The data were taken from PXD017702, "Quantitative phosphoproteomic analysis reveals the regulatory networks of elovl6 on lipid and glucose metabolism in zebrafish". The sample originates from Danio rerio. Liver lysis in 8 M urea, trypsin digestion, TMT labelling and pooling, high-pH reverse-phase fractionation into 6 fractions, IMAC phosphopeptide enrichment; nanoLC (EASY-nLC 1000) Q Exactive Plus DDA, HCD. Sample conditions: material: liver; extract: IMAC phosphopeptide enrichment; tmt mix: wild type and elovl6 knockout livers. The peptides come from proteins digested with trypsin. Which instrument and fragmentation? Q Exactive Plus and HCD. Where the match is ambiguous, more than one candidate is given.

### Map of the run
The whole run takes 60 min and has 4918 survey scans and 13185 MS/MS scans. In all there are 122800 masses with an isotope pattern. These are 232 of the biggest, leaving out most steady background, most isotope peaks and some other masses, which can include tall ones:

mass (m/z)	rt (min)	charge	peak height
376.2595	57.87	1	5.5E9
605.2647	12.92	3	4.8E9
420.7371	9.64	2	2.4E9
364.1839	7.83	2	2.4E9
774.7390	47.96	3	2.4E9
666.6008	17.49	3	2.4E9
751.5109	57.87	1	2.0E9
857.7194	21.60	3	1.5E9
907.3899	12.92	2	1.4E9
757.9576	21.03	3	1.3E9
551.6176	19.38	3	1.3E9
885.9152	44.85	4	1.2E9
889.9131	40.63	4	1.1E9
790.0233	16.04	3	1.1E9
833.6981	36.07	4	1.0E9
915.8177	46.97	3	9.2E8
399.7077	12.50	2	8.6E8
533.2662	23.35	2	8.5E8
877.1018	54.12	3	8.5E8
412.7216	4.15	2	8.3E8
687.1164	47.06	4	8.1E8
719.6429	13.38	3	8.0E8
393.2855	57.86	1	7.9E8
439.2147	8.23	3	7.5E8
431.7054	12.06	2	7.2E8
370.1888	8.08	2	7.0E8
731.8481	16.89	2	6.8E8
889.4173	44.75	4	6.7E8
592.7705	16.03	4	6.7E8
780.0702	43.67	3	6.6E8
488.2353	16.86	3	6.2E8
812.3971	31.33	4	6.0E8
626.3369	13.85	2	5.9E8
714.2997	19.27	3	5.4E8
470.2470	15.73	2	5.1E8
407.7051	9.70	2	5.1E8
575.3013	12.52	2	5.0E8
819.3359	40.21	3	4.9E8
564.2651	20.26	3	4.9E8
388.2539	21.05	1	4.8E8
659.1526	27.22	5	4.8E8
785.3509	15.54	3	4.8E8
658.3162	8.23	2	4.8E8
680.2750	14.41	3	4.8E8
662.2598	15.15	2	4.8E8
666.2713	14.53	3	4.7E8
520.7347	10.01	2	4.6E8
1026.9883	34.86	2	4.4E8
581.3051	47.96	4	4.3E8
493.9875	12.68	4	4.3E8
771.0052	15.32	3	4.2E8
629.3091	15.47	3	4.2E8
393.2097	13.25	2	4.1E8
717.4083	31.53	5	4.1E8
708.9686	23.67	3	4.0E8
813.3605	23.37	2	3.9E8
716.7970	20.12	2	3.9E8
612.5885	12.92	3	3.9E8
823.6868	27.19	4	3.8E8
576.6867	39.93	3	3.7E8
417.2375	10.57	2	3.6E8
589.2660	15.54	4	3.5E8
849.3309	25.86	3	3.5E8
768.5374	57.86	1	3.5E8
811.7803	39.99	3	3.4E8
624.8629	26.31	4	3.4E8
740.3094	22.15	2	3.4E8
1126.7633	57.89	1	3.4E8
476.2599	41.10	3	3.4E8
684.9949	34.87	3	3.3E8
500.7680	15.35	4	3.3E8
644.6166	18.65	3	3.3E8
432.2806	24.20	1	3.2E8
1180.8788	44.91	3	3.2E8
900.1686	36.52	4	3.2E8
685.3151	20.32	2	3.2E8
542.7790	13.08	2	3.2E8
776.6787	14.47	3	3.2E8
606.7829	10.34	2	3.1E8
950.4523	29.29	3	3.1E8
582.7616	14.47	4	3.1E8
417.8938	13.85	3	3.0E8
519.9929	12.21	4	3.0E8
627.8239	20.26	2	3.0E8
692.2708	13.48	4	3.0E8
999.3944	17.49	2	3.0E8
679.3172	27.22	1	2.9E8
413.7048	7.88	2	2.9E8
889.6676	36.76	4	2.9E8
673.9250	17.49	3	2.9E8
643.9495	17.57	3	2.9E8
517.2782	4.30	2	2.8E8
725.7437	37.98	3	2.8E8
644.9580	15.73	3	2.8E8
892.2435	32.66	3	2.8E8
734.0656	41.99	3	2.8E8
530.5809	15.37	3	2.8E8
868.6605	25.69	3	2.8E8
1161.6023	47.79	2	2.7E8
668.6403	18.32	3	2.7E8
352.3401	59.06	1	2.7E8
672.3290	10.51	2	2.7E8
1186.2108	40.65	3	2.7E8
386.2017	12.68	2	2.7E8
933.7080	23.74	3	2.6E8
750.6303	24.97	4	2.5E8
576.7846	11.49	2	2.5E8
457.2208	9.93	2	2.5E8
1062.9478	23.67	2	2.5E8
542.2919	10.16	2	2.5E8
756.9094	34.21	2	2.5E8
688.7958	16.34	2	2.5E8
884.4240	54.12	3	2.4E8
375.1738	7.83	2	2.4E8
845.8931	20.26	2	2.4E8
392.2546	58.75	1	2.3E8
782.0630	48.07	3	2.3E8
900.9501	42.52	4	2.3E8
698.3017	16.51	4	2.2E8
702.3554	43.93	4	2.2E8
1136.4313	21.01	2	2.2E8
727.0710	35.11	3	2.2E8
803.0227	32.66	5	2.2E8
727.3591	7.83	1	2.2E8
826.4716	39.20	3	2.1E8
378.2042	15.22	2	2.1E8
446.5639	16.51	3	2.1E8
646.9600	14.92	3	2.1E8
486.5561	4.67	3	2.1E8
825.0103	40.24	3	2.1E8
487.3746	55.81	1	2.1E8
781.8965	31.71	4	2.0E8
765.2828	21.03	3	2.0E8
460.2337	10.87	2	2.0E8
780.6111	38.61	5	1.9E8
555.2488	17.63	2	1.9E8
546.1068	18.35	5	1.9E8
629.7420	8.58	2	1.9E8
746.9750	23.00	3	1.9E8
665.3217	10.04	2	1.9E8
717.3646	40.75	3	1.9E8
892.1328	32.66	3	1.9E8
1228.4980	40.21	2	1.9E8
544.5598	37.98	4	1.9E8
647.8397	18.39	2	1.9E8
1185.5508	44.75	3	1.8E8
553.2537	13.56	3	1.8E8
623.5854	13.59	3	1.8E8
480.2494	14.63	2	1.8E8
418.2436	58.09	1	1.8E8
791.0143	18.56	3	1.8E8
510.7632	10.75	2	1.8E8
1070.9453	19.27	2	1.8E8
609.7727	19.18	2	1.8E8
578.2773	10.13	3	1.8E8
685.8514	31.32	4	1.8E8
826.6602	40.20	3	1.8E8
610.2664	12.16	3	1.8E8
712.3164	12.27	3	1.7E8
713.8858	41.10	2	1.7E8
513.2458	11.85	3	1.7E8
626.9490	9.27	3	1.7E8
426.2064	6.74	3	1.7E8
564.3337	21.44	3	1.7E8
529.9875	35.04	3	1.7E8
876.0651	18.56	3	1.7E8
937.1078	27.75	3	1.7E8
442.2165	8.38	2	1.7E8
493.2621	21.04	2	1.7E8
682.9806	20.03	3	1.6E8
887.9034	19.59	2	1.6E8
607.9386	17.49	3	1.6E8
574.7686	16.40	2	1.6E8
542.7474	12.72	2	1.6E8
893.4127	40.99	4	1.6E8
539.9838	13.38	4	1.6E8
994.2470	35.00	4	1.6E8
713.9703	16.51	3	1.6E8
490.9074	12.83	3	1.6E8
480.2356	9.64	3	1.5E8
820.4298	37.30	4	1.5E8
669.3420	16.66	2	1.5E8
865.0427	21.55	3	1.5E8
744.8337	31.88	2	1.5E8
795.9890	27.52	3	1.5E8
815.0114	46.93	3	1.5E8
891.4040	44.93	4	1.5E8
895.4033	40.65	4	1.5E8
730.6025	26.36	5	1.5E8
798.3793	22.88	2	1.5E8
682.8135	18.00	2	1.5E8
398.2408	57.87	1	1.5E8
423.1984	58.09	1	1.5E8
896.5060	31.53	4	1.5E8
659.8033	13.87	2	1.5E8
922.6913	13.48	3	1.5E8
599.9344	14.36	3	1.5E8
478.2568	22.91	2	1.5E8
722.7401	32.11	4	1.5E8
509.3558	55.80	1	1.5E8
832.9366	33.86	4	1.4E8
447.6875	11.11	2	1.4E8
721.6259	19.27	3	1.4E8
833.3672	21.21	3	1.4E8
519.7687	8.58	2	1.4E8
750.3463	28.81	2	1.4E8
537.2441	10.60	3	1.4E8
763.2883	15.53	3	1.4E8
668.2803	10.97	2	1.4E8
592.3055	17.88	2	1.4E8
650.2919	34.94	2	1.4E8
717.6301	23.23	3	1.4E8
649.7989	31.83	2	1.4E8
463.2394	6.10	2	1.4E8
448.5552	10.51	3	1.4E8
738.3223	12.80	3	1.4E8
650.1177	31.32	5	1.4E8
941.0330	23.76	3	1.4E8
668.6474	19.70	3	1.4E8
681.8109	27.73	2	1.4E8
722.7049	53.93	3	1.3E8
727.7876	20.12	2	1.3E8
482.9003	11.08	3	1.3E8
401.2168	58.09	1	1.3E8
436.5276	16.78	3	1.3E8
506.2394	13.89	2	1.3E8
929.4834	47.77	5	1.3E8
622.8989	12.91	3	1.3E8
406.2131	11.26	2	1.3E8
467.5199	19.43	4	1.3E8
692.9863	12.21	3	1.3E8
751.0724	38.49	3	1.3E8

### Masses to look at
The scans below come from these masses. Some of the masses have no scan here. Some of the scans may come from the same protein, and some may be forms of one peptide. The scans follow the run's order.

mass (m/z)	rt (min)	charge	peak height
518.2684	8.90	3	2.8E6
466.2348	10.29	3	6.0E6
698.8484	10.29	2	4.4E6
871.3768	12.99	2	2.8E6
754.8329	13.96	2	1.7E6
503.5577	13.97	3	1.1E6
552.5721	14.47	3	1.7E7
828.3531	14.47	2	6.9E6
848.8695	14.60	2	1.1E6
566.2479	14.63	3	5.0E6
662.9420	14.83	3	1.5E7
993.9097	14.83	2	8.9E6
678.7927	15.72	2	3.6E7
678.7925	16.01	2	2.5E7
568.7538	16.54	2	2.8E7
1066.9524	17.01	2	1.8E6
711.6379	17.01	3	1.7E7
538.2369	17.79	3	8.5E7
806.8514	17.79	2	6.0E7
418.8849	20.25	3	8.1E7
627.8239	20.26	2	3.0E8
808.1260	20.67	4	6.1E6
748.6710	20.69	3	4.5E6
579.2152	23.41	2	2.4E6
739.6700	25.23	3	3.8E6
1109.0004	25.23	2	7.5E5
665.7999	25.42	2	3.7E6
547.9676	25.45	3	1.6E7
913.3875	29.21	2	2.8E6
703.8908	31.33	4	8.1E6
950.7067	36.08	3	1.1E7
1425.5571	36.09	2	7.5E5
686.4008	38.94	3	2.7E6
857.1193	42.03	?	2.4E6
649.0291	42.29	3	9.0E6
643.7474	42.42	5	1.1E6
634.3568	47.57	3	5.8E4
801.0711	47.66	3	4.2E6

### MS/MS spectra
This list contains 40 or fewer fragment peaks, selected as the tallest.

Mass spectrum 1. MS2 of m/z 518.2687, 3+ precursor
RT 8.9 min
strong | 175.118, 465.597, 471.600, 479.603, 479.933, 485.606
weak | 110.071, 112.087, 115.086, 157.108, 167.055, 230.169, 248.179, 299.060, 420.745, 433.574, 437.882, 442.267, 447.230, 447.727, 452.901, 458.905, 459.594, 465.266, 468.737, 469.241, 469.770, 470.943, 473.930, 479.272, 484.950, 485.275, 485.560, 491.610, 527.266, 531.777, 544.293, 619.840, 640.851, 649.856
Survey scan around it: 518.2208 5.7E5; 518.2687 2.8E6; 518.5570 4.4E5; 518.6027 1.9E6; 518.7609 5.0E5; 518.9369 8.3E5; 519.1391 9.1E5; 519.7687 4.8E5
ID: [TMT6plex]-RPGVNSASGS[Phospho]RR
Estimated confidence: weak
Lower-ranked matches: [TMT6plex]-RPGVNSAS[Phospho]GSRR - very weak
The peaks do not settle the modification site.
From: Uncharacterized protein acin1a isoform X1 (acin1a, A0A8M2BIJ9), if the peptide is right
Peak assignments for the first candidate:
mz,ion
112.087,R-NH3 immonium
157.108,y1-H2O
175.118,y1
230.169,intact tag
420.745,b6^2+
485.606,p-H3PO4^3+
544.293,y5-H3PO4
640.851,b11-H3PO4^2+

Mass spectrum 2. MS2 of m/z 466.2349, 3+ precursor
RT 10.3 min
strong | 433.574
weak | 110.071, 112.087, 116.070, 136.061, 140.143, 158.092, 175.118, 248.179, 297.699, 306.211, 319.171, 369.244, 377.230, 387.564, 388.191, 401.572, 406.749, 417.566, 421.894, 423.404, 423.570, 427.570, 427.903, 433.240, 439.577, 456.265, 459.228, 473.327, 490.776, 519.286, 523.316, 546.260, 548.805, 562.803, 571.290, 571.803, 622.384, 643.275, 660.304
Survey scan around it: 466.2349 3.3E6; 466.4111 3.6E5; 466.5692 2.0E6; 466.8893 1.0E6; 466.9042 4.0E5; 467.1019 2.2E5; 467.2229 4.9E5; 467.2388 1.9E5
ID: [TMT6plex]-RPGVNSAS[Phospho]GSR
Estimated confidence: strong
Lower-ranked matches: none
From: Uncharacterized protein acin1a isoform X1 (acin1a, A0A8M2BIJ9)
Peak assignments:
mz,ion
112.087,R-NH3 immonium
158.092,y1-NH3
175.118,y1
319.171,y3
377.230,b5^2+
388.191,y4-H3PO4
433.574,p-H3PO4^3+
456.265,b7^2+
459.228,y5-H3PO4
490.776,b8-H3PO4^2+
519.286,b9-H3PO4^2+
523.316,b3-NH3
546.260,y6-H3PO4
562.803,b10-H3PO4^2+
622.384,b4-NH3
660.304,y7-H3PO4

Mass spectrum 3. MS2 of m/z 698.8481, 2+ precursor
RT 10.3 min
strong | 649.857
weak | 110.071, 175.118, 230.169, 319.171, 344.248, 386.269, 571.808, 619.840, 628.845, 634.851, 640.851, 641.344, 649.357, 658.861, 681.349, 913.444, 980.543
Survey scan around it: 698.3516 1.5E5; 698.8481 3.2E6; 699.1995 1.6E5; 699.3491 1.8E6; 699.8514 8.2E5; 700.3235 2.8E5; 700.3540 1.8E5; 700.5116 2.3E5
ID: [TMT6plex]-RPGVNSAS[Phospho]GSR
Estimated confidence: weak
Lower-ranked matches: [TMT6plex]-RPGVNS[Phospho]ASGSR - weak
The peaks do not settle the modification site.
From: Uncharacterized protein acin1a isoform X1 (acin1a, A0A8M2BIJ9)
Peak assignments for the first candidate:
mz,ion
175.118,y1
230.169,intact tag
319.171,y3
386.269,b1
649.857,p-H3PO4^2+
913.444,y10-H3PO4
980.543,b8-H3PO4

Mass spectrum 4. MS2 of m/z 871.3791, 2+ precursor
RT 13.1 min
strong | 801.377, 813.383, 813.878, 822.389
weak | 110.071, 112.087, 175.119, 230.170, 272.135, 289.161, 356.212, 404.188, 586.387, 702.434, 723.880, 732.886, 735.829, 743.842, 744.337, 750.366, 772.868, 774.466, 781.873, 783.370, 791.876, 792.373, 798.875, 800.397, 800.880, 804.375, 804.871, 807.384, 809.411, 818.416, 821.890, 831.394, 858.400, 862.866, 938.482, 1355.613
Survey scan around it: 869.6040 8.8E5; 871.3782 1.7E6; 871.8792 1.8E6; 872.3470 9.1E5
ID: [TMT6plex]-S[Phospho]GGYSSGGGYRDNR
Estimated confidence: weak
Lower-ranked matches: [TMT6plex]-SGGYS[Phospho]SGGGYRDNR - very weak; [TMT6plex]-SGGYSS[Phospho]GGGYRDNR - very weak
The peaks do not settle the modification site.
From: Cold inducible RNA binding protein b isoform 3 (cirbpb, A0A8M1P6M4)
Peak assignments for the first candidate:
mz,ion
112.087,R-NH3 immonium
175.119,y1
230.170,intact tag
272.135,y2-NH3
289.161,y2
356.212,b2-H3PO4
404.188,y3
750.366,b6-H3PO4
807.384,b7-H3PO4
822.389,p-H3PO4^2+
862.866,p-NH3^2+
1355.613,b12-H3PO4

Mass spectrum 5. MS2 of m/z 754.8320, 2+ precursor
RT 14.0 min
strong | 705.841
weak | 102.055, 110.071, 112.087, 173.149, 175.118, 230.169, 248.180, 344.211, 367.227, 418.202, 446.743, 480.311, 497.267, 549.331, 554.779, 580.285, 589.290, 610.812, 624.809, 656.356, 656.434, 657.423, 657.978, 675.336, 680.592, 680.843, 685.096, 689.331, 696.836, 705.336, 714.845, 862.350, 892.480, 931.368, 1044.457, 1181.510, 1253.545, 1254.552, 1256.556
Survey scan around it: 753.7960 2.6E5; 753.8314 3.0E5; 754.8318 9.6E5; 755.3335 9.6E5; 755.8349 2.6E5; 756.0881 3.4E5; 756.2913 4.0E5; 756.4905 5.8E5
ID: [TMT6plex]-HLS[Phospho]GEEEGGER
Estimated confidence: very strong
Lower-ranked matches: none
From: Uncharacterized protein acin1a isoform X1 (acin1a, A0A8M2BIJ9)
Peak assignments:
mz,ion
102.055,E immonium
110.071,H immonium
112.087,R-NH3 immonium
175.118,y1
230.169,intact tag
367.227,b1
418.202,y4
480.311,b2
549.331,b3-H3PO4
705.841,p-H3PO4^2+
862.350,y8
931.368,y9-H3PO4
1044.457,y10-H3PO4

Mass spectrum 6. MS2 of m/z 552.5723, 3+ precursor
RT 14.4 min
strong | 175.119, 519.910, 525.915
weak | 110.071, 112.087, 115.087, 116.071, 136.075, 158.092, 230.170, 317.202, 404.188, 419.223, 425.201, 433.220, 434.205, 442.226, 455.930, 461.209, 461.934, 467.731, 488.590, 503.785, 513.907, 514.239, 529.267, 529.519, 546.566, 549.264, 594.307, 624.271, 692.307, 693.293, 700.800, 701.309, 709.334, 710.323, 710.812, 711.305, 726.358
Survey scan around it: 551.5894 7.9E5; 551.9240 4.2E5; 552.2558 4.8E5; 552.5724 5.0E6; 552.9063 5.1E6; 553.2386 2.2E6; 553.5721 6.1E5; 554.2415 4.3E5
ID: [TMT6plex]-SYGGDRS[Phospho]YGGGDR
Estimated confidence: very strong
Lower-ranked matches: none
From: Cold inducible RNA binding protein b isoform 3 (cirbpb, A0A8M1P6M4)
Peak assignments:
mz,ion
112.087,R-NH3 immonium
136.075,Y immonium
158.092,y1-NH3
175.119,y1
230.170,intact tag
317.202,b1
404.188,y4
425.201,y8-H3PO4^2+
433.220,b6^2+
461.209,y5
467.731,b7-H3PO4^2+
519.910,p-H3PO4^3+
546.566,p-H2O^3+
549.264,b8-H3PO4^2+
594.307,b4
624.271,y6
692.307,b12-H3PO4^2+
693.293,y7-H3PO4
709.334,b5

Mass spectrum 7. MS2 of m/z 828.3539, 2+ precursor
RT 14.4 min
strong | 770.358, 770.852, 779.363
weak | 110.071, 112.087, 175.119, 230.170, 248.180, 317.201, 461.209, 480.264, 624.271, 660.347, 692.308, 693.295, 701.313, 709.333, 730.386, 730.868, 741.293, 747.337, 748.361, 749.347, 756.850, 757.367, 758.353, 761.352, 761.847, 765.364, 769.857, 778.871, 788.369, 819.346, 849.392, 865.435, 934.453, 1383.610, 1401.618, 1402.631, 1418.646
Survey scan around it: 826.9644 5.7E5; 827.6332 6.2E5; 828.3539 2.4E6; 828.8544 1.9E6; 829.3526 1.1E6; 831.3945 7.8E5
The same neutral mass as scan 6, in a different charge state and at about the same time. The peaks in common include that scan's b1, b5, y1, y5 and y6.
ID: [TMT6plex]-SYGGDRS[Phospho]YGGGDR
Estimated confidence: very strong
Lower-ranked matches: none
From: Cold inducible RNA binding protein b isoform 3 (cirbpb, A0A8M1P6M4)
Peak assignments:
mz,ion
112.087,R-NH3 immonium
175.119,y1
230.170,intact tag
317.201,b1
461.209,y5
480.264,b2
624.271,y6
692.308,b12-H3PO4^2+
693.295,y7-H3PO4
709.333,b5
741.293,b12^2+
779.363,p-H3PO4^2+
819.346,p-H2O^2+
849.392,y8-H3PO4
865.435,b6
934.453,b7-H3PO4
1383.610,b12-H3PO4

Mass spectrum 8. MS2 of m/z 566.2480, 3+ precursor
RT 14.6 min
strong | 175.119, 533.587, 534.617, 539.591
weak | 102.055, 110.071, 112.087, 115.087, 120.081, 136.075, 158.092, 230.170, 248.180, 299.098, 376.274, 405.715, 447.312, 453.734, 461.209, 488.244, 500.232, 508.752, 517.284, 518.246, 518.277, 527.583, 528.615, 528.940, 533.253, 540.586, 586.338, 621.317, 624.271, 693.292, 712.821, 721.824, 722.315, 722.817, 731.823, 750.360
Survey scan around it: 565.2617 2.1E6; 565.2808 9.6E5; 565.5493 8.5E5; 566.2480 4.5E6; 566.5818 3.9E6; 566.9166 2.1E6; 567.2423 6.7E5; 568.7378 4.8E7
ID: [TMT6plex]-GYGGGERS[Phospho]YGGGDR
Estimated confidence: strong
Lower-ranked matches: none
From: Cold inducible RNA binding protein b isoform 3 (cirbpb, A0A8M1P6M4)
Peak assignments:
mz,ion
102.055,E immonium
112.087,R-NH3 immonium
136.075,Y immonium
158.092,y1-NH3
175.119,y1
230.170,intact tag
453.734,b7^2+
461.209,y5
488.244,b8-H3PO4^2+
533.587,p-H3PO4^3+
621.317,b5
624.271,y6
693.292,y7-H3PO4
712.821,b13-H3PO4^2+
750.360,b6

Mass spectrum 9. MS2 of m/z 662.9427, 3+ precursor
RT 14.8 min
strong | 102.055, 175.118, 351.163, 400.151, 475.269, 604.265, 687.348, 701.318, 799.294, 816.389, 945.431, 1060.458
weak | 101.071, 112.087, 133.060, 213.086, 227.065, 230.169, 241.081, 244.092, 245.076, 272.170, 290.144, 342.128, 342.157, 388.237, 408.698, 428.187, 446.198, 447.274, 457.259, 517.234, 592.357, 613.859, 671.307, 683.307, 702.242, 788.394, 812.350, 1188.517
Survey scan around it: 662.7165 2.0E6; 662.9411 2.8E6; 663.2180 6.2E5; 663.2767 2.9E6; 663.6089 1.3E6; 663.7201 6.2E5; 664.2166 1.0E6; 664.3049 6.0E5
ID: [TMT6plex]-GTSPDEEDQPSASS[Phospho]DR
Estimated confidence: moderate
Lower-ranked matches: [TMT6plex]-GTSPDEEDQPSAS[Phospho]SDR - very weak
The peaks do not settle the modification site.
From: Chloride intracellular channel protein (clic5b, Q6NXB5)
Peak assignments for the first candidate:
mz,ion
101.071,Q immonium
102.055,E immonium
112.087,R-NH3 immonium
175.118,y1
213.086,PD internal
227.065,DE-H2O internal
230.169,intact tag
244.092,DQ internal
245.076,DE internal
290.144,y2
342.128,PDE internal
351.163,y7-H3PO4^2+
388.237,b2
400.151,y7^2+
446.198,y4-H3PO4
447.274,a3
457.259,b3-H2O
475.269,b3
517.234,y5-H3PO4
604.265,y6-H3PO4
687.348,b5
701.318,y7-H3PO4
702.242,y6
788.394,a6
799.294,y7
816.389,b6
945.431,b7
1060.458,b8
1188.517,b9

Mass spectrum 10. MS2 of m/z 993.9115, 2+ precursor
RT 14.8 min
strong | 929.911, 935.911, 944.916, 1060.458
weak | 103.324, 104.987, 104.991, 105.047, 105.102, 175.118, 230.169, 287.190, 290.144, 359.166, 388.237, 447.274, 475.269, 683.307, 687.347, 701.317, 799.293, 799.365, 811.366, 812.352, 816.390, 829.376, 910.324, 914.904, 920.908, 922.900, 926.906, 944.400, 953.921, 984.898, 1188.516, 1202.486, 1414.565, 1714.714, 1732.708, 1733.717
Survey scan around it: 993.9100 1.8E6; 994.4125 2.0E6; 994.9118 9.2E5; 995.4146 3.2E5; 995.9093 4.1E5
ID: [TMT6plex]-GTSPDEEDQPSASS[Phospho]DR
Estimated confidence: moderate
Lower-ranked matches: [TMT6plex]-GTSPDEEDQPSAS[Phospho]SDR - very weak; [TMT6plex]-GTSPDEEDQPS[Phospho]ASSDR - very weak
The peaks do not settle the modification site.
From: Chloride intracellular channel protein (clic5b, Q6NXB5)
Peak assignments for the first candidate:
mz,ion
175.118,y1
230.169,intact tag
287.190,b1
290.144,y2
359.166,y3-H3PO4
388.237,b2
447.274,a3
475.269,b3
687.347,b5
701.317,y7-H3PO4
799.293,y7
816.390,b6
829.376,y8-H3PO4
910.324,y8-NH3
944.400,y9-H3PO4
944.916,p-H3PO4^2+
984.898,p-H2O^2+
1060.458,b8
1188.516,b9
1202.486,y11-H3PO4
1414.565,y13-H3PO4
1714.714,b15-H3PO4

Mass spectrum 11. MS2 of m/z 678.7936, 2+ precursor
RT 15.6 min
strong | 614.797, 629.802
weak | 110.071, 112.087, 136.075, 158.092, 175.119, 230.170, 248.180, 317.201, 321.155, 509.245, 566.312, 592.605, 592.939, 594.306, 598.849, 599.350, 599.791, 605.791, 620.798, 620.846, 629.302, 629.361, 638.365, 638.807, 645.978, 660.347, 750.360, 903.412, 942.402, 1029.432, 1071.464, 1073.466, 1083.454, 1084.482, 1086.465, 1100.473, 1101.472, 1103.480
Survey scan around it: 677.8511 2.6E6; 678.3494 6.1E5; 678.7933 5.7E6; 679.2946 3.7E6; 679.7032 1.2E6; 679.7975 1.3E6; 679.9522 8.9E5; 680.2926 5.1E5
ID: [TMT6plex]-SGGYSS[Phospho]GGGYR
Estimated confidence: weak
Lower-ranked matches: [TMT6plex]-SGGYS[Phospho]SGGGYR - very weak
The peaks do not settle the modification site.
From: Cold inducible RNA binding protein b isoform 3 (cirbpb, A0A8M1P6M4)
Peak assignments for the first candidate:
mz,ion
112.087,R-NH3 immonium
136.075,Y immonium
158.092,y1-NH3
175.119,y1
230.170,intact tag
317.201,b1
321.155,y2-NH3
509.245,y5
566.312,a4
594.306,b4
629.802,p-H3PO4^2+
750.360,b6-H3PO4
942.402,y10-H3PO4
1084.482,b10-H3PO4

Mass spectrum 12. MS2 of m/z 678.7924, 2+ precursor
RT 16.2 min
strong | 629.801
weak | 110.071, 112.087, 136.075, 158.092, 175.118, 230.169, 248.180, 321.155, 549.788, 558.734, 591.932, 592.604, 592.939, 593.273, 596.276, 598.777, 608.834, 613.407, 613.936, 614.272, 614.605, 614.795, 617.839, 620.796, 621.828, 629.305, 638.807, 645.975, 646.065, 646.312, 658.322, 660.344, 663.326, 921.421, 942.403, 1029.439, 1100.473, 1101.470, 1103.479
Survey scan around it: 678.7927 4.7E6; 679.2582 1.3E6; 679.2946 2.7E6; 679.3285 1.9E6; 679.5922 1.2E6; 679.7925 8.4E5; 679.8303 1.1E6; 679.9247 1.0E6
ID: [TMT6plex]-SGGYS[Phospho]SGGGYR
Estimated confidence: moderate
Lower-ranked matches: [TMT6plex]-S[Phospho]GGYSSGGGYR - very weak
The peaks do not settle the modification site.
From: Cold inducible RNA binding protein b isoform 3 (cirbpb, A0A8M1P6M4)
Peak assignments for the first candidate:
mz,ion
112.087,R-NH3 immonium
136.075,Y immonium
158.092,y1-NH3
175.118,y1
230.169,intact tag
321.155,y2-NH3
596.276,y6
629.801,p-H3PO4^2+
663.326,b5-H3PO4
921.421,b9-H3PO4
942.403,y10-H3PO4

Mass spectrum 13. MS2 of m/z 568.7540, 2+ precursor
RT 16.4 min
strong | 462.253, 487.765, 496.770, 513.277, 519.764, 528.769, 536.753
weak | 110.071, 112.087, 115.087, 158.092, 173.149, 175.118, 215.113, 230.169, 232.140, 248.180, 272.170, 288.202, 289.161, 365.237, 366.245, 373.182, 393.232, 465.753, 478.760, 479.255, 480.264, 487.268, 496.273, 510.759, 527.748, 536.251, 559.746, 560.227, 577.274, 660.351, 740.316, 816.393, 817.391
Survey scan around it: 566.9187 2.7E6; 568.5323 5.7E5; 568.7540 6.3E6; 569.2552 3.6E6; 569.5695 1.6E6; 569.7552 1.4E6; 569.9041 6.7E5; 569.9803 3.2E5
ID: [TMT6plex]-YS[Phospho]PTM[Oxidation]GR
Estimated confidence: very strong
Lower-ranked matches: none
From: Eukaryotic translation initiation factor 4 gamma 2 (eif4g2a, Q5KTT7)
Peak assignments:
mz,ion
112.087,R-NH3 immonium
158.092,y1-NH3
175.118,y1
215.113,y2-NH3
230.169,intact tag
232.140,y2
365.237,a1
393.232,b1
462.253,b2-H3PO4
513.277,y5-CH4SO
519.764,p-H3PO4^2+
536.753,p-CH4SO^2+
559.746,p-H2O^2+
560.227,b2
577.274,y5
660.351,b4-H3PO4
740.316,b4-H2O

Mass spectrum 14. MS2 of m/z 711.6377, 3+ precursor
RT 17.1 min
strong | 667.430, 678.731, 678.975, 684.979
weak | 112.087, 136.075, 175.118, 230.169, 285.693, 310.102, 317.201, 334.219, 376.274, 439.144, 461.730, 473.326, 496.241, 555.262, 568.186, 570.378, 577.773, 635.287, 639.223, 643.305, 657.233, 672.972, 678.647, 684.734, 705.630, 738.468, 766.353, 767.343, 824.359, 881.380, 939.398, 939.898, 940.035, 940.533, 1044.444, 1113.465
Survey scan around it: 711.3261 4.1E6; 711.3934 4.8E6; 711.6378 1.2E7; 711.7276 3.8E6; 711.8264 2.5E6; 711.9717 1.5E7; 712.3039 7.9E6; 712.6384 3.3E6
ID: [TMT6plex]-SYGGGDRS[Phospho]YGGGGGGYSNR
Estimated confidence: strong
Lower-ranked matches: none
From: Cold inducible RNA binding protein b isoform 3 (cirbpb, A0A8M1P6M4)
Peak assignments:
mz,ion
112.087,R-NH3 immonium
136.075,Y immonium
175.118,y1
230.169,intact tag
317.201,b1
461.730,b7^2+
496.241,b8-H3PO4^2+
577.773,b9-H3PO4^2+
635.287,y6-H2O
678.975,p-H3PO4^3+
705.630,p-H2O^3+
766.353,b6
767.343,y8
824.359,y9
881.380,y10
1044.444,y11
1113.465,y12-H3PO4

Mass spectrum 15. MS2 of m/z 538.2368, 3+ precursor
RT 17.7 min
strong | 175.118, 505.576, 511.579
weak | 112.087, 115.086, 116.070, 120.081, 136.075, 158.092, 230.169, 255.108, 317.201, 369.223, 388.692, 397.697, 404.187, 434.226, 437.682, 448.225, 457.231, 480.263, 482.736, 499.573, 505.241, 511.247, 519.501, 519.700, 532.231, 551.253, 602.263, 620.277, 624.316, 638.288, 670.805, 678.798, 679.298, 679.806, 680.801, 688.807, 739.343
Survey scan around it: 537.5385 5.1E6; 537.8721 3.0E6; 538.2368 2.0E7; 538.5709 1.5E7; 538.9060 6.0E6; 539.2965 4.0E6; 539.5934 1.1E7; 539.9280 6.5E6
ID: [TMT6plex]-SYGSDRS[Phospho]FGGDR
Estimated confidence: very strong
Lower-ranked matches: none
From: Cold inducible RNA binding protein b isoform 3 (cirbpb, A0A8M1P6M4)
Peak assignments:
mz,ion
112.087,R-NH3 immonium
120.081,F immonium
136.075,Y immonium
158.092,y1-NH3
175.118,y1
230.169,intact tag
317.201,b1
388.692,y7-H3PO4^2+
404.187,y4
437.682,y7^2+
448.225,b6^2+
480.263,b2
482.736,b7-H3PO4^2+
505.576,p-H3PO4^3+
532.231,p-H2O^3+
551.253,y5
620.277,y6-H3PO4
624.316,b4
670.805,b11-H3PO4^2+
739.343,b5

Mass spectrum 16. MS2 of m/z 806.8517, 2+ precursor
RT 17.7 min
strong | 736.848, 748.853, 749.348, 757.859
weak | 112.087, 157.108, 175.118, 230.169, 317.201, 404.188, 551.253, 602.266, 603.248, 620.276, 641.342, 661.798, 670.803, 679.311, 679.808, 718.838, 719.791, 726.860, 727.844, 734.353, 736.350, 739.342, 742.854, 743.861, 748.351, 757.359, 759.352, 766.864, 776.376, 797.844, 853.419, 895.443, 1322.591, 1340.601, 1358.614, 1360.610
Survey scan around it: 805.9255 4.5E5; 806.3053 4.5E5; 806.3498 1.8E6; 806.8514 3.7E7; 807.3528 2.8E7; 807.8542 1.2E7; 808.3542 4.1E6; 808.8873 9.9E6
The same neutral mass as scan 15, in a different charge state and at about the same time. The peaks in common include scan 15's b1, b5, y1, y4 and y5.
ID: [TMT6plex]-SYGSDRS[Phospho]FGGDR
Estimated confidence: very strong
Lower-ranked matches: none
From: Cold inducible RNA binding protein b isoform 3 (cirbpb, A0A8M1P6M4)
Peak assignments:
mz,ion
112.087,R-NH3 immonium
157.108,y1-H2O
175.118,y1
230.169,intact tag
317.201,b1
404.188,y4
551.253,y5
620.276,y6-H3PO4
670.803,b11-H3PO4^2+
719.791,b11^2+
739.342,b5
757.859,p-H3PO4^2+
776.376,y7-H3PO4
797.844,p-H2O^2+
895.443,b6
1340.601,b11-H3PO4

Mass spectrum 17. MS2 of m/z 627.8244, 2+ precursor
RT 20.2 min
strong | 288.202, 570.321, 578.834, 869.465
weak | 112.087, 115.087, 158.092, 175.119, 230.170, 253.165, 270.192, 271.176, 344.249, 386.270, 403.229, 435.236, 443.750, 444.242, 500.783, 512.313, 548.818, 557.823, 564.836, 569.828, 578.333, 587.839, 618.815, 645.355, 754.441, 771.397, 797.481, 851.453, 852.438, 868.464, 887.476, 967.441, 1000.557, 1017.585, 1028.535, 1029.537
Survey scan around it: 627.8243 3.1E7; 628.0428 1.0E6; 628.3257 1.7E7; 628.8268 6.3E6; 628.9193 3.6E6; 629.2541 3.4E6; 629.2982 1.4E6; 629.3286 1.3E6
ID: [TMT6plex]-RGS[Phospho]LEDLR
Estimated confidence: very strong
Lower-ranked matches: none
From: Uncharacterized protein lima1b isoform X1 (lima1b, A0AC58GRC9)
Peak assignments:
mz,ion
112.087,R-NH3 immonium
158.092,y1-NH3
175.119,y1
230.170,intact tag
270.192,y2-H2O
271.176,y2-NH3
288.202,y2
386.270,b1
403.229,y3
435.236,b6-H3PO4^2+
512.313,b3-H3PO4
578.834,p-H3PO4^2+
618.815,p-H2O^2+
645.355,y5
754.441,b5-H3PO4
771.397,y7-H3PO4
869.465,b6-H3PO4
967.441,b6

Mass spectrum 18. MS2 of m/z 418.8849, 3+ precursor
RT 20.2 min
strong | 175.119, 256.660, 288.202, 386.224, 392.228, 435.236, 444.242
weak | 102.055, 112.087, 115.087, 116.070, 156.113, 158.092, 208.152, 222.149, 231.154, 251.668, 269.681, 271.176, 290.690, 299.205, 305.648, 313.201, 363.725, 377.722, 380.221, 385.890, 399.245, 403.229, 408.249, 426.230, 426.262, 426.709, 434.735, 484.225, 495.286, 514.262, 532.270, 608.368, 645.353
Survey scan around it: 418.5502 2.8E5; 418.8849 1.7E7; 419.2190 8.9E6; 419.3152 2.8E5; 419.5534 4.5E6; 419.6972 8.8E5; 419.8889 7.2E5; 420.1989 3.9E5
The same neutral mass as scan 17, in a different charge state and at about the same time. Shared peaks include that scan's y1, y2, y3 and y5.
ID: [TMT6plex]-RGS[Phospho]LEDLR
Estimated confidence: very strong
Lower-ranked matches: none
From: Uncharacterized protein lima1b isoform X1 (lima1b, A0AC58GRC9)
Peak assignments:
mz,ion
102.055,E immonium
112.087,R-NH3 immonium
158.092,y1-NH3
175.119,y1
222.149,b2^2+
256.660,b3-H3PO4^2+
271.176,y2-NH3
288.202,y2
305.648,b3^2+
313.201,b4-H3PO4^2+
377.722,b5-H3PO4^2+
386.224,p-H3PO4^3+
403.229,y3
426.262,b2-NH3
426.709,b5^2+
435.236,b6-H3PO4^2+
484.225,b6^2+
514.262,y4-H2O
532.270,y4
645.353,y5

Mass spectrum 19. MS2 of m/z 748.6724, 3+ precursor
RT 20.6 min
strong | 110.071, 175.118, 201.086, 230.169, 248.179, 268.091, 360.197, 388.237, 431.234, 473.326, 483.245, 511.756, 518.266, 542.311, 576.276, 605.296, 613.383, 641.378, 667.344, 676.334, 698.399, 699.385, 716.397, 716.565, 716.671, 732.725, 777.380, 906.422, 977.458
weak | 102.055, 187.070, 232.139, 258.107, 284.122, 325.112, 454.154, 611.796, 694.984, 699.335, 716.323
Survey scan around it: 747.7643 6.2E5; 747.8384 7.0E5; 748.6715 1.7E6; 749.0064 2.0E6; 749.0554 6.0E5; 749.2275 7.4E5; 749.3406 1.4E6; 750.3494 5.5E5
ID: [TMT6plex]-ASPGVGSS[Phospho]EGEAETASSAGAGR
Estimated confidence: weak
Lower-ranked matches: [TMT6plex]-ASPGVGS[Phospho]SEGEAETASSAGAGR - weak
The peaks do not settle the modification site.
From: Uncharacterized protein acin1a isoform X1 (acin1a, A0A8M2BIJ9)
Peak assignments for the first candidate:
mz,ion
102.055,E immonium
175.118,y1
187.070,EG internal
201.086,EA internal
230.169,intact tag
232.139,y2
258.107,GEA internal
360.197,y4
388.237,b2
431.234,y5
518.266,y6
542.311,b4
605.296,y7
613.383,a5
641.378,b5
676.334,y8
698.399,b6
777.380,y9
906.422,y10
977.458,y11

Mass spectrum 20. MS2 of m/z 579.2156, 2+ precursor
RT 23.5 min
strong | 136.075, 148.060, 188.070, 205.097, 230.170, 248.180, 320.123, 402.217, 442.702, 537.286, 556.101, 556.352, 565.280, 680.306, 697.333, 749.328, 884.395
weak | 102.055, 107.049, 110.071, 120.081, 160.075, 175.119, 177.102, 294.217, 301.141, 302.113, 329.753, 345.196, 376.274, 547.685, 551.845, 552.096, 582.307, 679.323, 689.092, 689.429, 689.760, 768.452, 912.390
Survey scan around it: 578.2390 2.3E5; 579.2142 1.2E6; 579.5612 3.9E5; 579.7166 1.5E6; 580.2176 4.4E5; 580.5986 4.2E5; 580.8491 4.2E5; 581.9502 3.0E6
ID: [TMT6plex]-DGYDS[Phospho]YE
Estimated confidence: strong
Lower-ranked matches: none
From: Cold inducible RNA binding protein b isoform 3 (cirbpb, A0A8M1P6M4)
Peak assignments:
mz,ion
102.055,E immonium
136.075,Y immonium
148.060,y1
230.170,intact tag
345.196,b1
402.217,b2
537.286,a3
565.280,b3
680.306,b4
749.328,b5-H3PO4
912.390,b6-H3PO4

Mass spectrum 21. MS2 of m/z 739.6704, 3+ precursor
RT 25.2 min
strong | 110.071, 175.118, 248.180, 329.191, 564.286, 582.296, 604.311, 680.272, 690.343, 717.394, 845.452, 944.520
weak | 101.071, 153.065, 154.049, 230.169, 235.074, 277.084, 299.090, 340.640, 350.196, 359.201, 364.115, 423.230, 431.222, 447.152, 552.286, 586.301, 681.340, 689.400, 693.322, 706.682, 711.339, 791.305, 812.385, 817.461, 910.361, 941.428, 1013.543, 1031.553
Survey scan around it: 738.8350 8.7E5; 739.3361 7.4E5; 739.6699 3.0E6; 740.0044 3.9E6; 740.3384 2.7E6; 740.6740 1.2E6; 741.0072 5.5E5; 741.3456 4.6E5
ID: [TMT6plex]-TEGSLQVSM[Oxidation]ETEPSS[Phospho]PGR
Estimated confidence: strong
Lower-ranked matches: [TMT6plex]-TEGSLQVSM[Oxidation]ETEPS[Phospho]SPGR - very weak
The peaks do not settle the modification site.
From: Uncharacterized protein acin1a isoform X1 (acin1a, A0A8M2BIJ9)
Peak assignments for the first candidate:
mz,ion
101.071,Q immonium
175.118,y1
230.169,intact tag
235.074,SM[Oxidation] internal
277.084,M[Oxidation]E internal
329.191,y3
340.640,y6^2+
364.115,SM[Oxidation]E internal
582.296,y6-H3PO4
586.301,b4-H2O
604.311,b4
680.272,y6
689.400,a5
711.339,y7-H3PO4
717.394,b5
791.305,y7-H2O
812.385,y8-H3PO4
817.461,a6
845.452,b6
910.361,y8
941.428,y9-H3PO4
944.520,b7
1013.543,b8-H2O
1031.553,b8

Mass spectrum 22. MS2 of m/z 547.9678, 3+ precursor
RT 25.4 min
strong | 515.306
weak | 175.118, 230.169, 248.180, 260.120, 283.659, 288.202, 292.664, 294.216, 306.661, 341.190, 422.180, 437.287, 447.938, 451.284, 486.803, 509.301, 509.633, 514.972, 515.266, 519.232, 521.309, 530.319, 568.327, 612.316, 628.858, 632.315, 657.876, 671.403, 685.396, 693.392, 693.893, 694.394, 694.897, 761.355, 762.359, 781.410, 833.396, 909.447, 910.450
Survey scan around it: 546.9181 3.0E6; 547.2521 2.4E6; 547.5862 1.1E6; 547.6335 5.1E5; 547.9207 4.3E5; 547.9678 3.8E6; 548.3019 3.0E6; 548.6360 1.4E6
ID: [TMT6plex]-K[TMT6plex]QWASQS[Phospho]LR
Estimated confidence: moderate
Lower-ranked matches: [TMT6plex]-K[TMT6plex]QWAS[Phospho]QSLR - very weak
The peaks do not settle the modification site.
From: Uncharacterized protein lima1b isoform X1 (lima1b, A0AC58GRC9)
Peak assignments for the first candidate:
mz,ion
175.118,y1
230.169,intact tag
288.202,y2
294.216,b1^2+
451.284,b3^2+
486.803,b4^2+
515.306,p-H3PO4^3+
519.232,y8-H2O^2+
521.309,b5-H2O^2+
530.319,b5^2+
628.858,b7-H3PO4^2+
685.396,b8-H3PO4^2+

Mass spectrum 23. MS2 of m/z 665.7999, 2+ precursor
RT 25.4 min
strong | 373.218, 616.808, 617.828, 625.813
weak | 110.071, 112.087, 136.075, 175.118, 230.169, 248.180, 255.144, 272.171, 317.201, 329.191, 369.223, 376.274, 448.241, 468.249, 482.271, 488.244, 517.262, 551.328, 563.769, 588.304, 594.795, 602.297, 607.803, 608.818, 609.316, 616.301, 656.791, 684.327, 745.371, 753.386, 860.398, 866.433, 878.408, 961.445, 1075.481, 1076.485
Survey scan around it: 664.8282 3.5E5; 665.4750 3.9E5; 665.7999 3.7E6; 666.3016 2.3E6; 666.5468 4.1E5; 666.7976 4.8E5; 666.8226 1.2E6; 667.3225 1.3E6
ID: [TMT6plex]-SMS[Phospho]IDDTPR
Estimated confidence: very strong
Lower-ranked matches: none
From: Dedicator of cytokinesis protein 7 isoform X1 (dock7, A0A8M9Q6X7)
Peak assignments:
mz,ion
112.087,R-NH3 immonium
175.118,y1
230.169,intact tag
255.144,y2-NH3
272.171,y2
317.201,b1
373.218,y3
448.241,b2
488.244,y4
517.262,b3-H3PO4
616.808,p-H3PO4^2+
656.791,p-H2O^2+
745.371,b5-H3PO4
860.398,b6-H3PO4
961.445,b7-H3PO4

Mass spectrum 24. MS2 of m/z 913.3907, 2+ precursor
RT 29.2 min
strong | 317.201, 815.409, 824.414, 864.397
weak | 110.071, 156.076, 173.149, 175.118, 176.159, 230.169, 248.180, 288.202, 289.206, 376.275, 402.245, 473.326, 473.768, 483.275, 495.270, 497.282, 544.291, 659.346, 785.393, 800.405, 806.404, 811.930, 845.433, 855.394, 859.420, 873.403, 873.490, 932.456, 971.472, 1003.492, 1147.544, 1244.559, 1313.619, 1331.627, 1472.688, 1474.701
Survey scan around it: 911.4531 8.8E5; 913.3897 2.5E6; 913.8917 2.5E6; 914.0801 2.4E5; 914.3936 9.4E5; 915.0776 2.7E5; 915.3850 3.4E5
ID: [TMT6plex]-SPS[Phospho]GSAFGS[Phospho]QENLR
Estimated confidence: weak
Lower-ranked matches: [TMT6plex]-S[Phospho]PSGSAFGS[Phospho]QENLR - very weak
The peaks do not settle the modification site.
From: Dedicator of cytokinesis protein 7 isoform X1 (dock7, A0A8M9Q6X7)
Peak assignments for the first candidate:
mz,ion
175.118,y1
230.169,intact tag
288.202,y2
289.206,a1
317.201,b1
402.245,y3
483.275,b3-H3PO4
659.346,y5
785.393,y7-H3PO4
845.433,b7-H3PO4
864.397,p-H3PO4^2+
932.456,y8-H3PO4
1003.492,y9-H3PO4
1147.544,y11-H3PO4

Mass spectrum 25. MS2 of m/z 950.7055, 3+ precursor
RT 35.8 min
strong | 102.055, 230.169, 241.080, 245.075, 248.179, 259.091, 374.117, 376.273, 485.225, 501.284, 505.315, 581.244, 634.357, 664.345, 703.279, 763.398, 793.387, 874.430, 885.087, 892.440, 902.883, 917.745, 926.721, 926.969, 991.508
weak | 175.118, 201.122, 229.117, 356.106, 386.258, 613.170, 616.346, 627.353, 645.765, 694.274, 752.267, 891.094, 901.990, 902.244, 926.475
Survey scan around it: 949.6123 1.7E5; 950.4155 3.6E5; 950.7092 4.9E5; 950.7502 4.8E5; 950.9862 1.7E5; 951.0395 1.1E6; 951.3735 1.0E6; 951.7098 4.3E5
ID: [TMT6plex]-GVDYES[Phospho]S[Phospho]DDEDEEVEEEEK[TMT6plex]
Estimated confidence: very strong
Lower-ranked matches: none
From: SRP receptor subunit alpha (srpra, E7EZW6)
Peak assignments:
mz,ion
102.055,E immonium
201.122,EV-CO internal
229.117,EV internal
230.169,intact tag
241.080,EE-H2O internal
245.075,DE internal
259.091,EE internal
356.106,EDE-H2O internal
374.117,EDE internal
376.273,y1
386.258,b2
501.284,b3
505.315,y2
616.346,y3-H2O
634.357,y3
664.345,b4
763.398,y4
793.387,b5
874.430,y5-H2O
892.440,y5
991.508,y6

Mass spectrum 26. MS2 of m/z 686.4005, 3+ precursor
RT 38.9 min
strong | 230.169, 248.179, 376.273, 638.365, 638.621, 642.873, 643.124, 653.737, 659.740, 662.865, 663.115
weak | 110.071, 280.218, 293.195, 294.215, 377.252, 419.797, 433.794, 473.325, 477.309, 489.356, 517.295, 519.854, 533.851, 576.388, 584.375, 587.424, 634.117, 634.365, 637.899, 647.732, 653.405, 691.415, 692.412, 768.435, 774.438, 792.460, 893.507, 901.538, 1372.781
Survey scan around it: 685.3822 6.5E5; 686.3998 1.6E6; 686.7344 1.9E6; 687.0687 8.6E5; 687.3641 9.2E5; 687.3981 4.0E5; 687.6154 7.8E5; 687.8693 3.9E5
ID: [TMT6plex]-K[TMT6plex]PS[Phospho]ISITTDSLK[TMT6plex]
Estimated confidence: very strong
Lower-ranked matches: none
From: Uncharacterized protein acin1a isoform X1 (acin1a, A0A8M2BIJ9)
Peak assignments:
mz,ion
230.169,intact tag
294.215,b1^2+
376.273,y1
377.252,b3-H3PO4^2+
433.794,b4-H3PO4^2+
477.309,b5-H3PO4^2+
489.356,y2
517.295,b5-H2O^2+
533.851,b6-H3PO4^2+
576.388,y3
584.375,b7-H3PO4^2+
587.424,b1
638.365,y10-H3PO4^2+
653.737,p-H3PO4^3+
691.415,y4
692.412,b9-H3PO4^2+
792.460,y5
893.507,y6
1372.781,y11-H3PO4

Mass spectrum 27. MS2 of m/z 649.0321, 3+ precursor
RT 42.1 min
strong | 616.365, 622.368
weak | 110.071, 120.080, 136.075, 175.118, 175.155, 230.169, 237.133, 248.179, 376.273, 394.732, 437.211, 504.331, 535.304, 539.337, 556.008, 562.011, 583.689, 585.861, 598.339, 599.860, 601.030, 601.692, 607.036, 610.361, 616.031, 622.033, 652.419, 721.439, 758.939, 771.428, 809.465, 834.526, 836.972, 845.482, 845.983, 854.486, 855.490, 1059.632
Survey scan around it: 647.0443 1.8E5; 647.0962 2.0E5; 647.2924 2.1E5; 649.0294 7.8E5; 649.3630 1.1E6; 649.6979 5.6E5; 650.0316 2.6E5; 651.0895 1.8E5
ID: [TMT6plex]-TGFPRPQLS[Phospho]LK[TMT6plex]Y
Estimated confidence: moderate
Lower-ranked matches: none
From: Uncharacterized protein LOC555281 precursor (CH73-223D24.1, A0PJS9), if the peptide is right
Peak assignments:
mz,ion
120.080,F immonium
136.075,Y immonium
230.169,intact tag
394.732,b5^2+
535.304,b3
539.337,y2
598.339,b9-H3PO4^2+
616.365,p-H3PO4^3+
652.419,y3
721.439,y4-H3PO4
758.939,y11-H3PO4^2+
771.428,b5-NH3
834.526,y5-H3PO4
1059.632,y7-H3PO4

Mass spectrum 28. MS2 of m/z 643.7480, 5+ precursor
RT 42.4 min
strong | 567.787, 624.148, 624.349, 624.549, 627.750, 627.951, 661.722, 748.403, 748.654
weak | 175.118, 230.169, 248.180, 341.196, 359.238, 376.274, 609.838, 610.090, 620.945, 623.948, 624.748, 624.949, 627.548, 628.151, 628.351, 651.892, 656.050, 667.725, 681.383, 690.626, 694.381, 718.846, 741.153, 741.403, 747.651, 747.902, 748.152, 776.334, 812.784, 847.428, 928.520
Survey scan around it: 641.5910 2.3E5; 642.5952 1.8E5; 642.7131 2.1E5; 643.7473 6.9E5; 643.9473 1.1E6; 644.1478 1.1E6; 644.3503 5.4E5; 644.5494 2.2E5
ID: [TMT6plex]-RPES[Phospho]PK[TMT6plex]K[TMT6plex]DIFDMRPFEDALR
Estimated confidence: moderate
Lower-ranked matches: none
From: SHC-transforming protein 2 isoform X2 (shc2, A0A8M6Z438), if the peptide is right
Peak assignments:
mz,ion
175.118,y1
230.169,intact tag
341.196,b4-H3PO4^2+
359.238,y3
567.787,y9^2+
624.148,p-H3PO4^5+
624.349,p-H3PO4^5+ isotope
624.549,p-H3PO4^5+ 2nd isotope
624.748,p-H3PO4^5+ 3rd isotope
681.383,b4-H3PO4
694.381,b11^3+
812.784,y16^3+
847.428,y7

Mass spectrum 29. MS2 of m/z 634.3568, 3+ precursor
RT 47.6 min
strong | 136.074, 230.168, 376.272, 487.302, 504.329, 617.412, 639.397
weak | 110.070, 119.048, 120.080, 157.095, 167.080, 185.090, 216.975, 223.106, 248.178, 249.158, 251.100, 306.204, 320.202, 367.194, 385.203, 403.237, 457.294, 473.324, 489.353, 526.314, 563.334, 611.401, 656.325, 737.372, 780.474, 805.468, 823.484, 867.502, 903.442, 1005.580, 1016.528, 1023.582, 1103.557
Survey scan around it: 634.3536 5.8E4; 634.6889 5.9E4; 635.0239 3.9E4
ID: [TMT6plex]-VQS[Phospho]LPSLSYLQK[TMT6plex]
Estimated confidence: very strong
Lower-ranked matches: none
From: Centrosome-associated protein ALMS1 isoform X1 (alms1, A0AC58H474)
Peak assignments:
mz,ion
136.074,Y immonium
157.095,PS-CO internal
167.080,PS-H2O internal
185.090,PS internal
223.106,SY-CO internal
230.168,intact tag
251.100,SY internal
376.272,y1
385.203,PSLS internal
457.294,b2
487.302,y2-NH3
504.329,y2
526.314,b3-H3PO4
617.412,y3
639.397,b4-H3PO4
737.372,b4
780.474,y4
823.484,b6-H3PO4
867.502,y5
903.442,b6-H2O
1016.528,b7-H2O
1103.557,b8-H2O

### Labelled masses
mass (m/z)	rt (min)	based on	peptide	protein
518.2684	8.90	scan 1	[TMT6plex]-RPGVNSASGS[Phospho]RR (only a guess)	acin1a, if the peptide is right
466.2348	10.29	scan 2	[TMT6plex]-RPGVNSAS[Phospho]GSR	acin1a
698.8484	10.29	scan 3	[TMT6plex]-RPGVNSAS[Phospho]GSR (site uncertain)	acin1a
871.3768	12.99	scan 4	[TMT6plex]-S[Phospho]GGYSSGGGYRDNR (site uncertain)	cirbpb
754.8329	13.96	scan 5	[TMT6plex]-HLS[Phospho]GEEEGGER	acin1a
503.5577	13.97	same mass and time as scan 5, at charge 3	[TMT6plex]-HLS[Phospho]GEEEGGER	acin1a
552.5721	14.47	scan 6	[TMT6plex]-SYGGDRS[Phospho]YGGGDR	cirbpb
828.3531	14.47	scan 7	[TMT6plex]-SYGGDRS[Phospho]YGGGDR	cirbpb
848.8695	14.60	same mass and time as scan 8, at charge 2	[TMT6plex]-GYGGGERS[Phospho]YGGGDR	cirbpb
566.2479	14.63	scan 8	[TMT6plex]-GYGGGERS[Phospho]YGGGDR	cirbpb
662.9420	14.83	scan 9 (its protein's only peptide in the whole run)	[TMT6plex]-GTSPDEEDQPSASS[Phospho]DR (site uncertain)	clic5b (rests on one peptide)
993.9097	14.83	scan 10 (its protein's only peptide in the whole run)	[TMT6plex]-GTSPDEEDQPSASS[Phospho]DR (site uncertain)	clic5b (rests on one peptide)
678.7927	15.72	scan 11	[TMT6plex]-SGGYSS[Phospho]GGGYR (site uncertain)	cirbpb
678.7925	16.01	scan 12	[TMT6plex]-SGGYS[Phospho]SGGGYR (site uncertain)	cirbpb
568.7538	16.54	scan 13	[TMT6plex]-YS[Phospho]PTM[Oxidation]GR	eif4g2a
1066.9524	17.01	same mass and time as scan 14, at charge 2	[TMT6plex]-SYGGGDRS[Phospho]YGGGGGGYSNR	cirbpb
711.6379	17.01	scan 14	[TMT6plex]-SYGGGDRS[Phospho]YGGGGGGYSNR	cirbpb
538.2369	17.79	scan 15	[TMT6plex]-SYGSDRS[Phospho]FGGDR	cirbpb
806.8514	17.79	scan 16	[TMT6plex]-SYGSDRS[Phospho]FGGDR	cirbpb
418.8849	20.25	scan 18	[TMT6plex]-RGS[Phospho]LEDLR	lima1b
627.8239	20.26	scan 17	[TMT6plex]-RGS[Phospho]LEDLR	lima1b
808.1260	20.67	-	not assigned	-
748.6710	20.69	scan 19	[TMT6plex]-ASPGVGSS[Phospho]EGEAETASSAGAGR (site uncertain)	acin1a
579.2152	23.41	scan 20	[TMT6plex]-DGYDS[Phospho]YE	cirbpb
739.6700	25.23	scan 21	[TMT6plex]-TEGSLQVSM[Oxidation]ETEPSS[Phospho]PGR (site uncertain)	acin1a
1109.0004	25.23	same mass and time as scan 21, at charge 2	[TMT6plex]-TEGSLQVSM[Oxidation]ETEPSS[Phospho]PGR (site uncertain)	acin1a
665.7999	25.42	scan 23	[TMT6plex]-SMS[Phospho]IDDTPR	dock7
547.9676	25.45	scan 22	[TMT6plex]-K[TMT6plex]QWASQS[Phospho]LR (site uncertain)	lima1b
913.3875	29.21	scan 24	[TMT6plex]-SPS[Phospho]GSAFGS[Phospho]QENLR (site uncertain)	dock7
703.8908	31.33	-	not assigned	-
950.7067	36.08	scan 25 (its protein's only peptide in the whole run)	[TMT6plex]-GVDYES[Phospho]S[Phospho]DDEDEEVEEEEK[TMT6plex]	srpra (rests on one peptide)
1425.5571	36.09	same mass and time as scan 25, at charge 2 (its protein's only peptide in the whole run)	[TMT6plex]-GVDYES[Phospho]S[Phospho]DDEDEEVEEEEK[TMT6plex]	srpra (rests on one peptide)
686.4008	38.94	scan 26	[TMT6plex]-K[TMT6plex]PS[Phospho]ISITTDSLK[TMT6plex]	acin1a
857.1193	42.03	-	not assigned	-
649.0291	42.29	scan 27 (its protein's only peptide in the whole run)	[TMT6plex]-TGFPRPQLS[Phospho]LK[TMT6plex]Y (uncertain)	CH73-223D24.1, if the peptide is right (rests on one peptide)
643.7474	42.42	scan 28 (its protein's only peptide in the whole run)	[TMT6plex]-RPES[Phospho]PK[TMT6plex]K[TMT6plex]DIFDMRPFEDALR (uncertain)	shc2, if the peptide is right (rests on one peptide)
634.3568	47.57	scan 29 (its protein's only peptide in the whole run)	[TMT6plex]-VQS[Phospho]LPSLSYLQK[TMT6plex]	alms1 (rests on one peptide)
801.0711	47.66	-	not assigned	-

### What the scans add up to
- Scans 2, 3, 5, 19, 21 and 26: 5 peptides of Uncharacterized protein acin1a isoform X1 (acin1a, A0A8M2BIJ9). These scans cover residues 1395-1416, 1430-1441, 1465-1475, 1526-1543 and 1886-1896 of its 1911 residues. Scan 1 may belong here too.
- Scans 4, 6, 7, 8, 11, 12, 14, 15, 16 and 20: 7 peptides of Cold inducible RNA binding protein b isoform 3 (cirbpb, A0A8M1P6M4). These scans cover residues 119-183 and 197-203 of its 203 residues.
- Scans 17, 18 and 22: 2 peptides of Uncharacterized protein lima1b isoform X1 (lima1b, A0AC58GRC9). These scans cover residues 9-17 and 861-868 of its 1126 residues.
- Scans 23 and 24: 2 peptides of Dedicator of cytokinesis protein 7 isoform X1 (dock7, A0A8M9Q6X7). These scans cover residues 179-187 and 1428-1441 of its 2144 residues.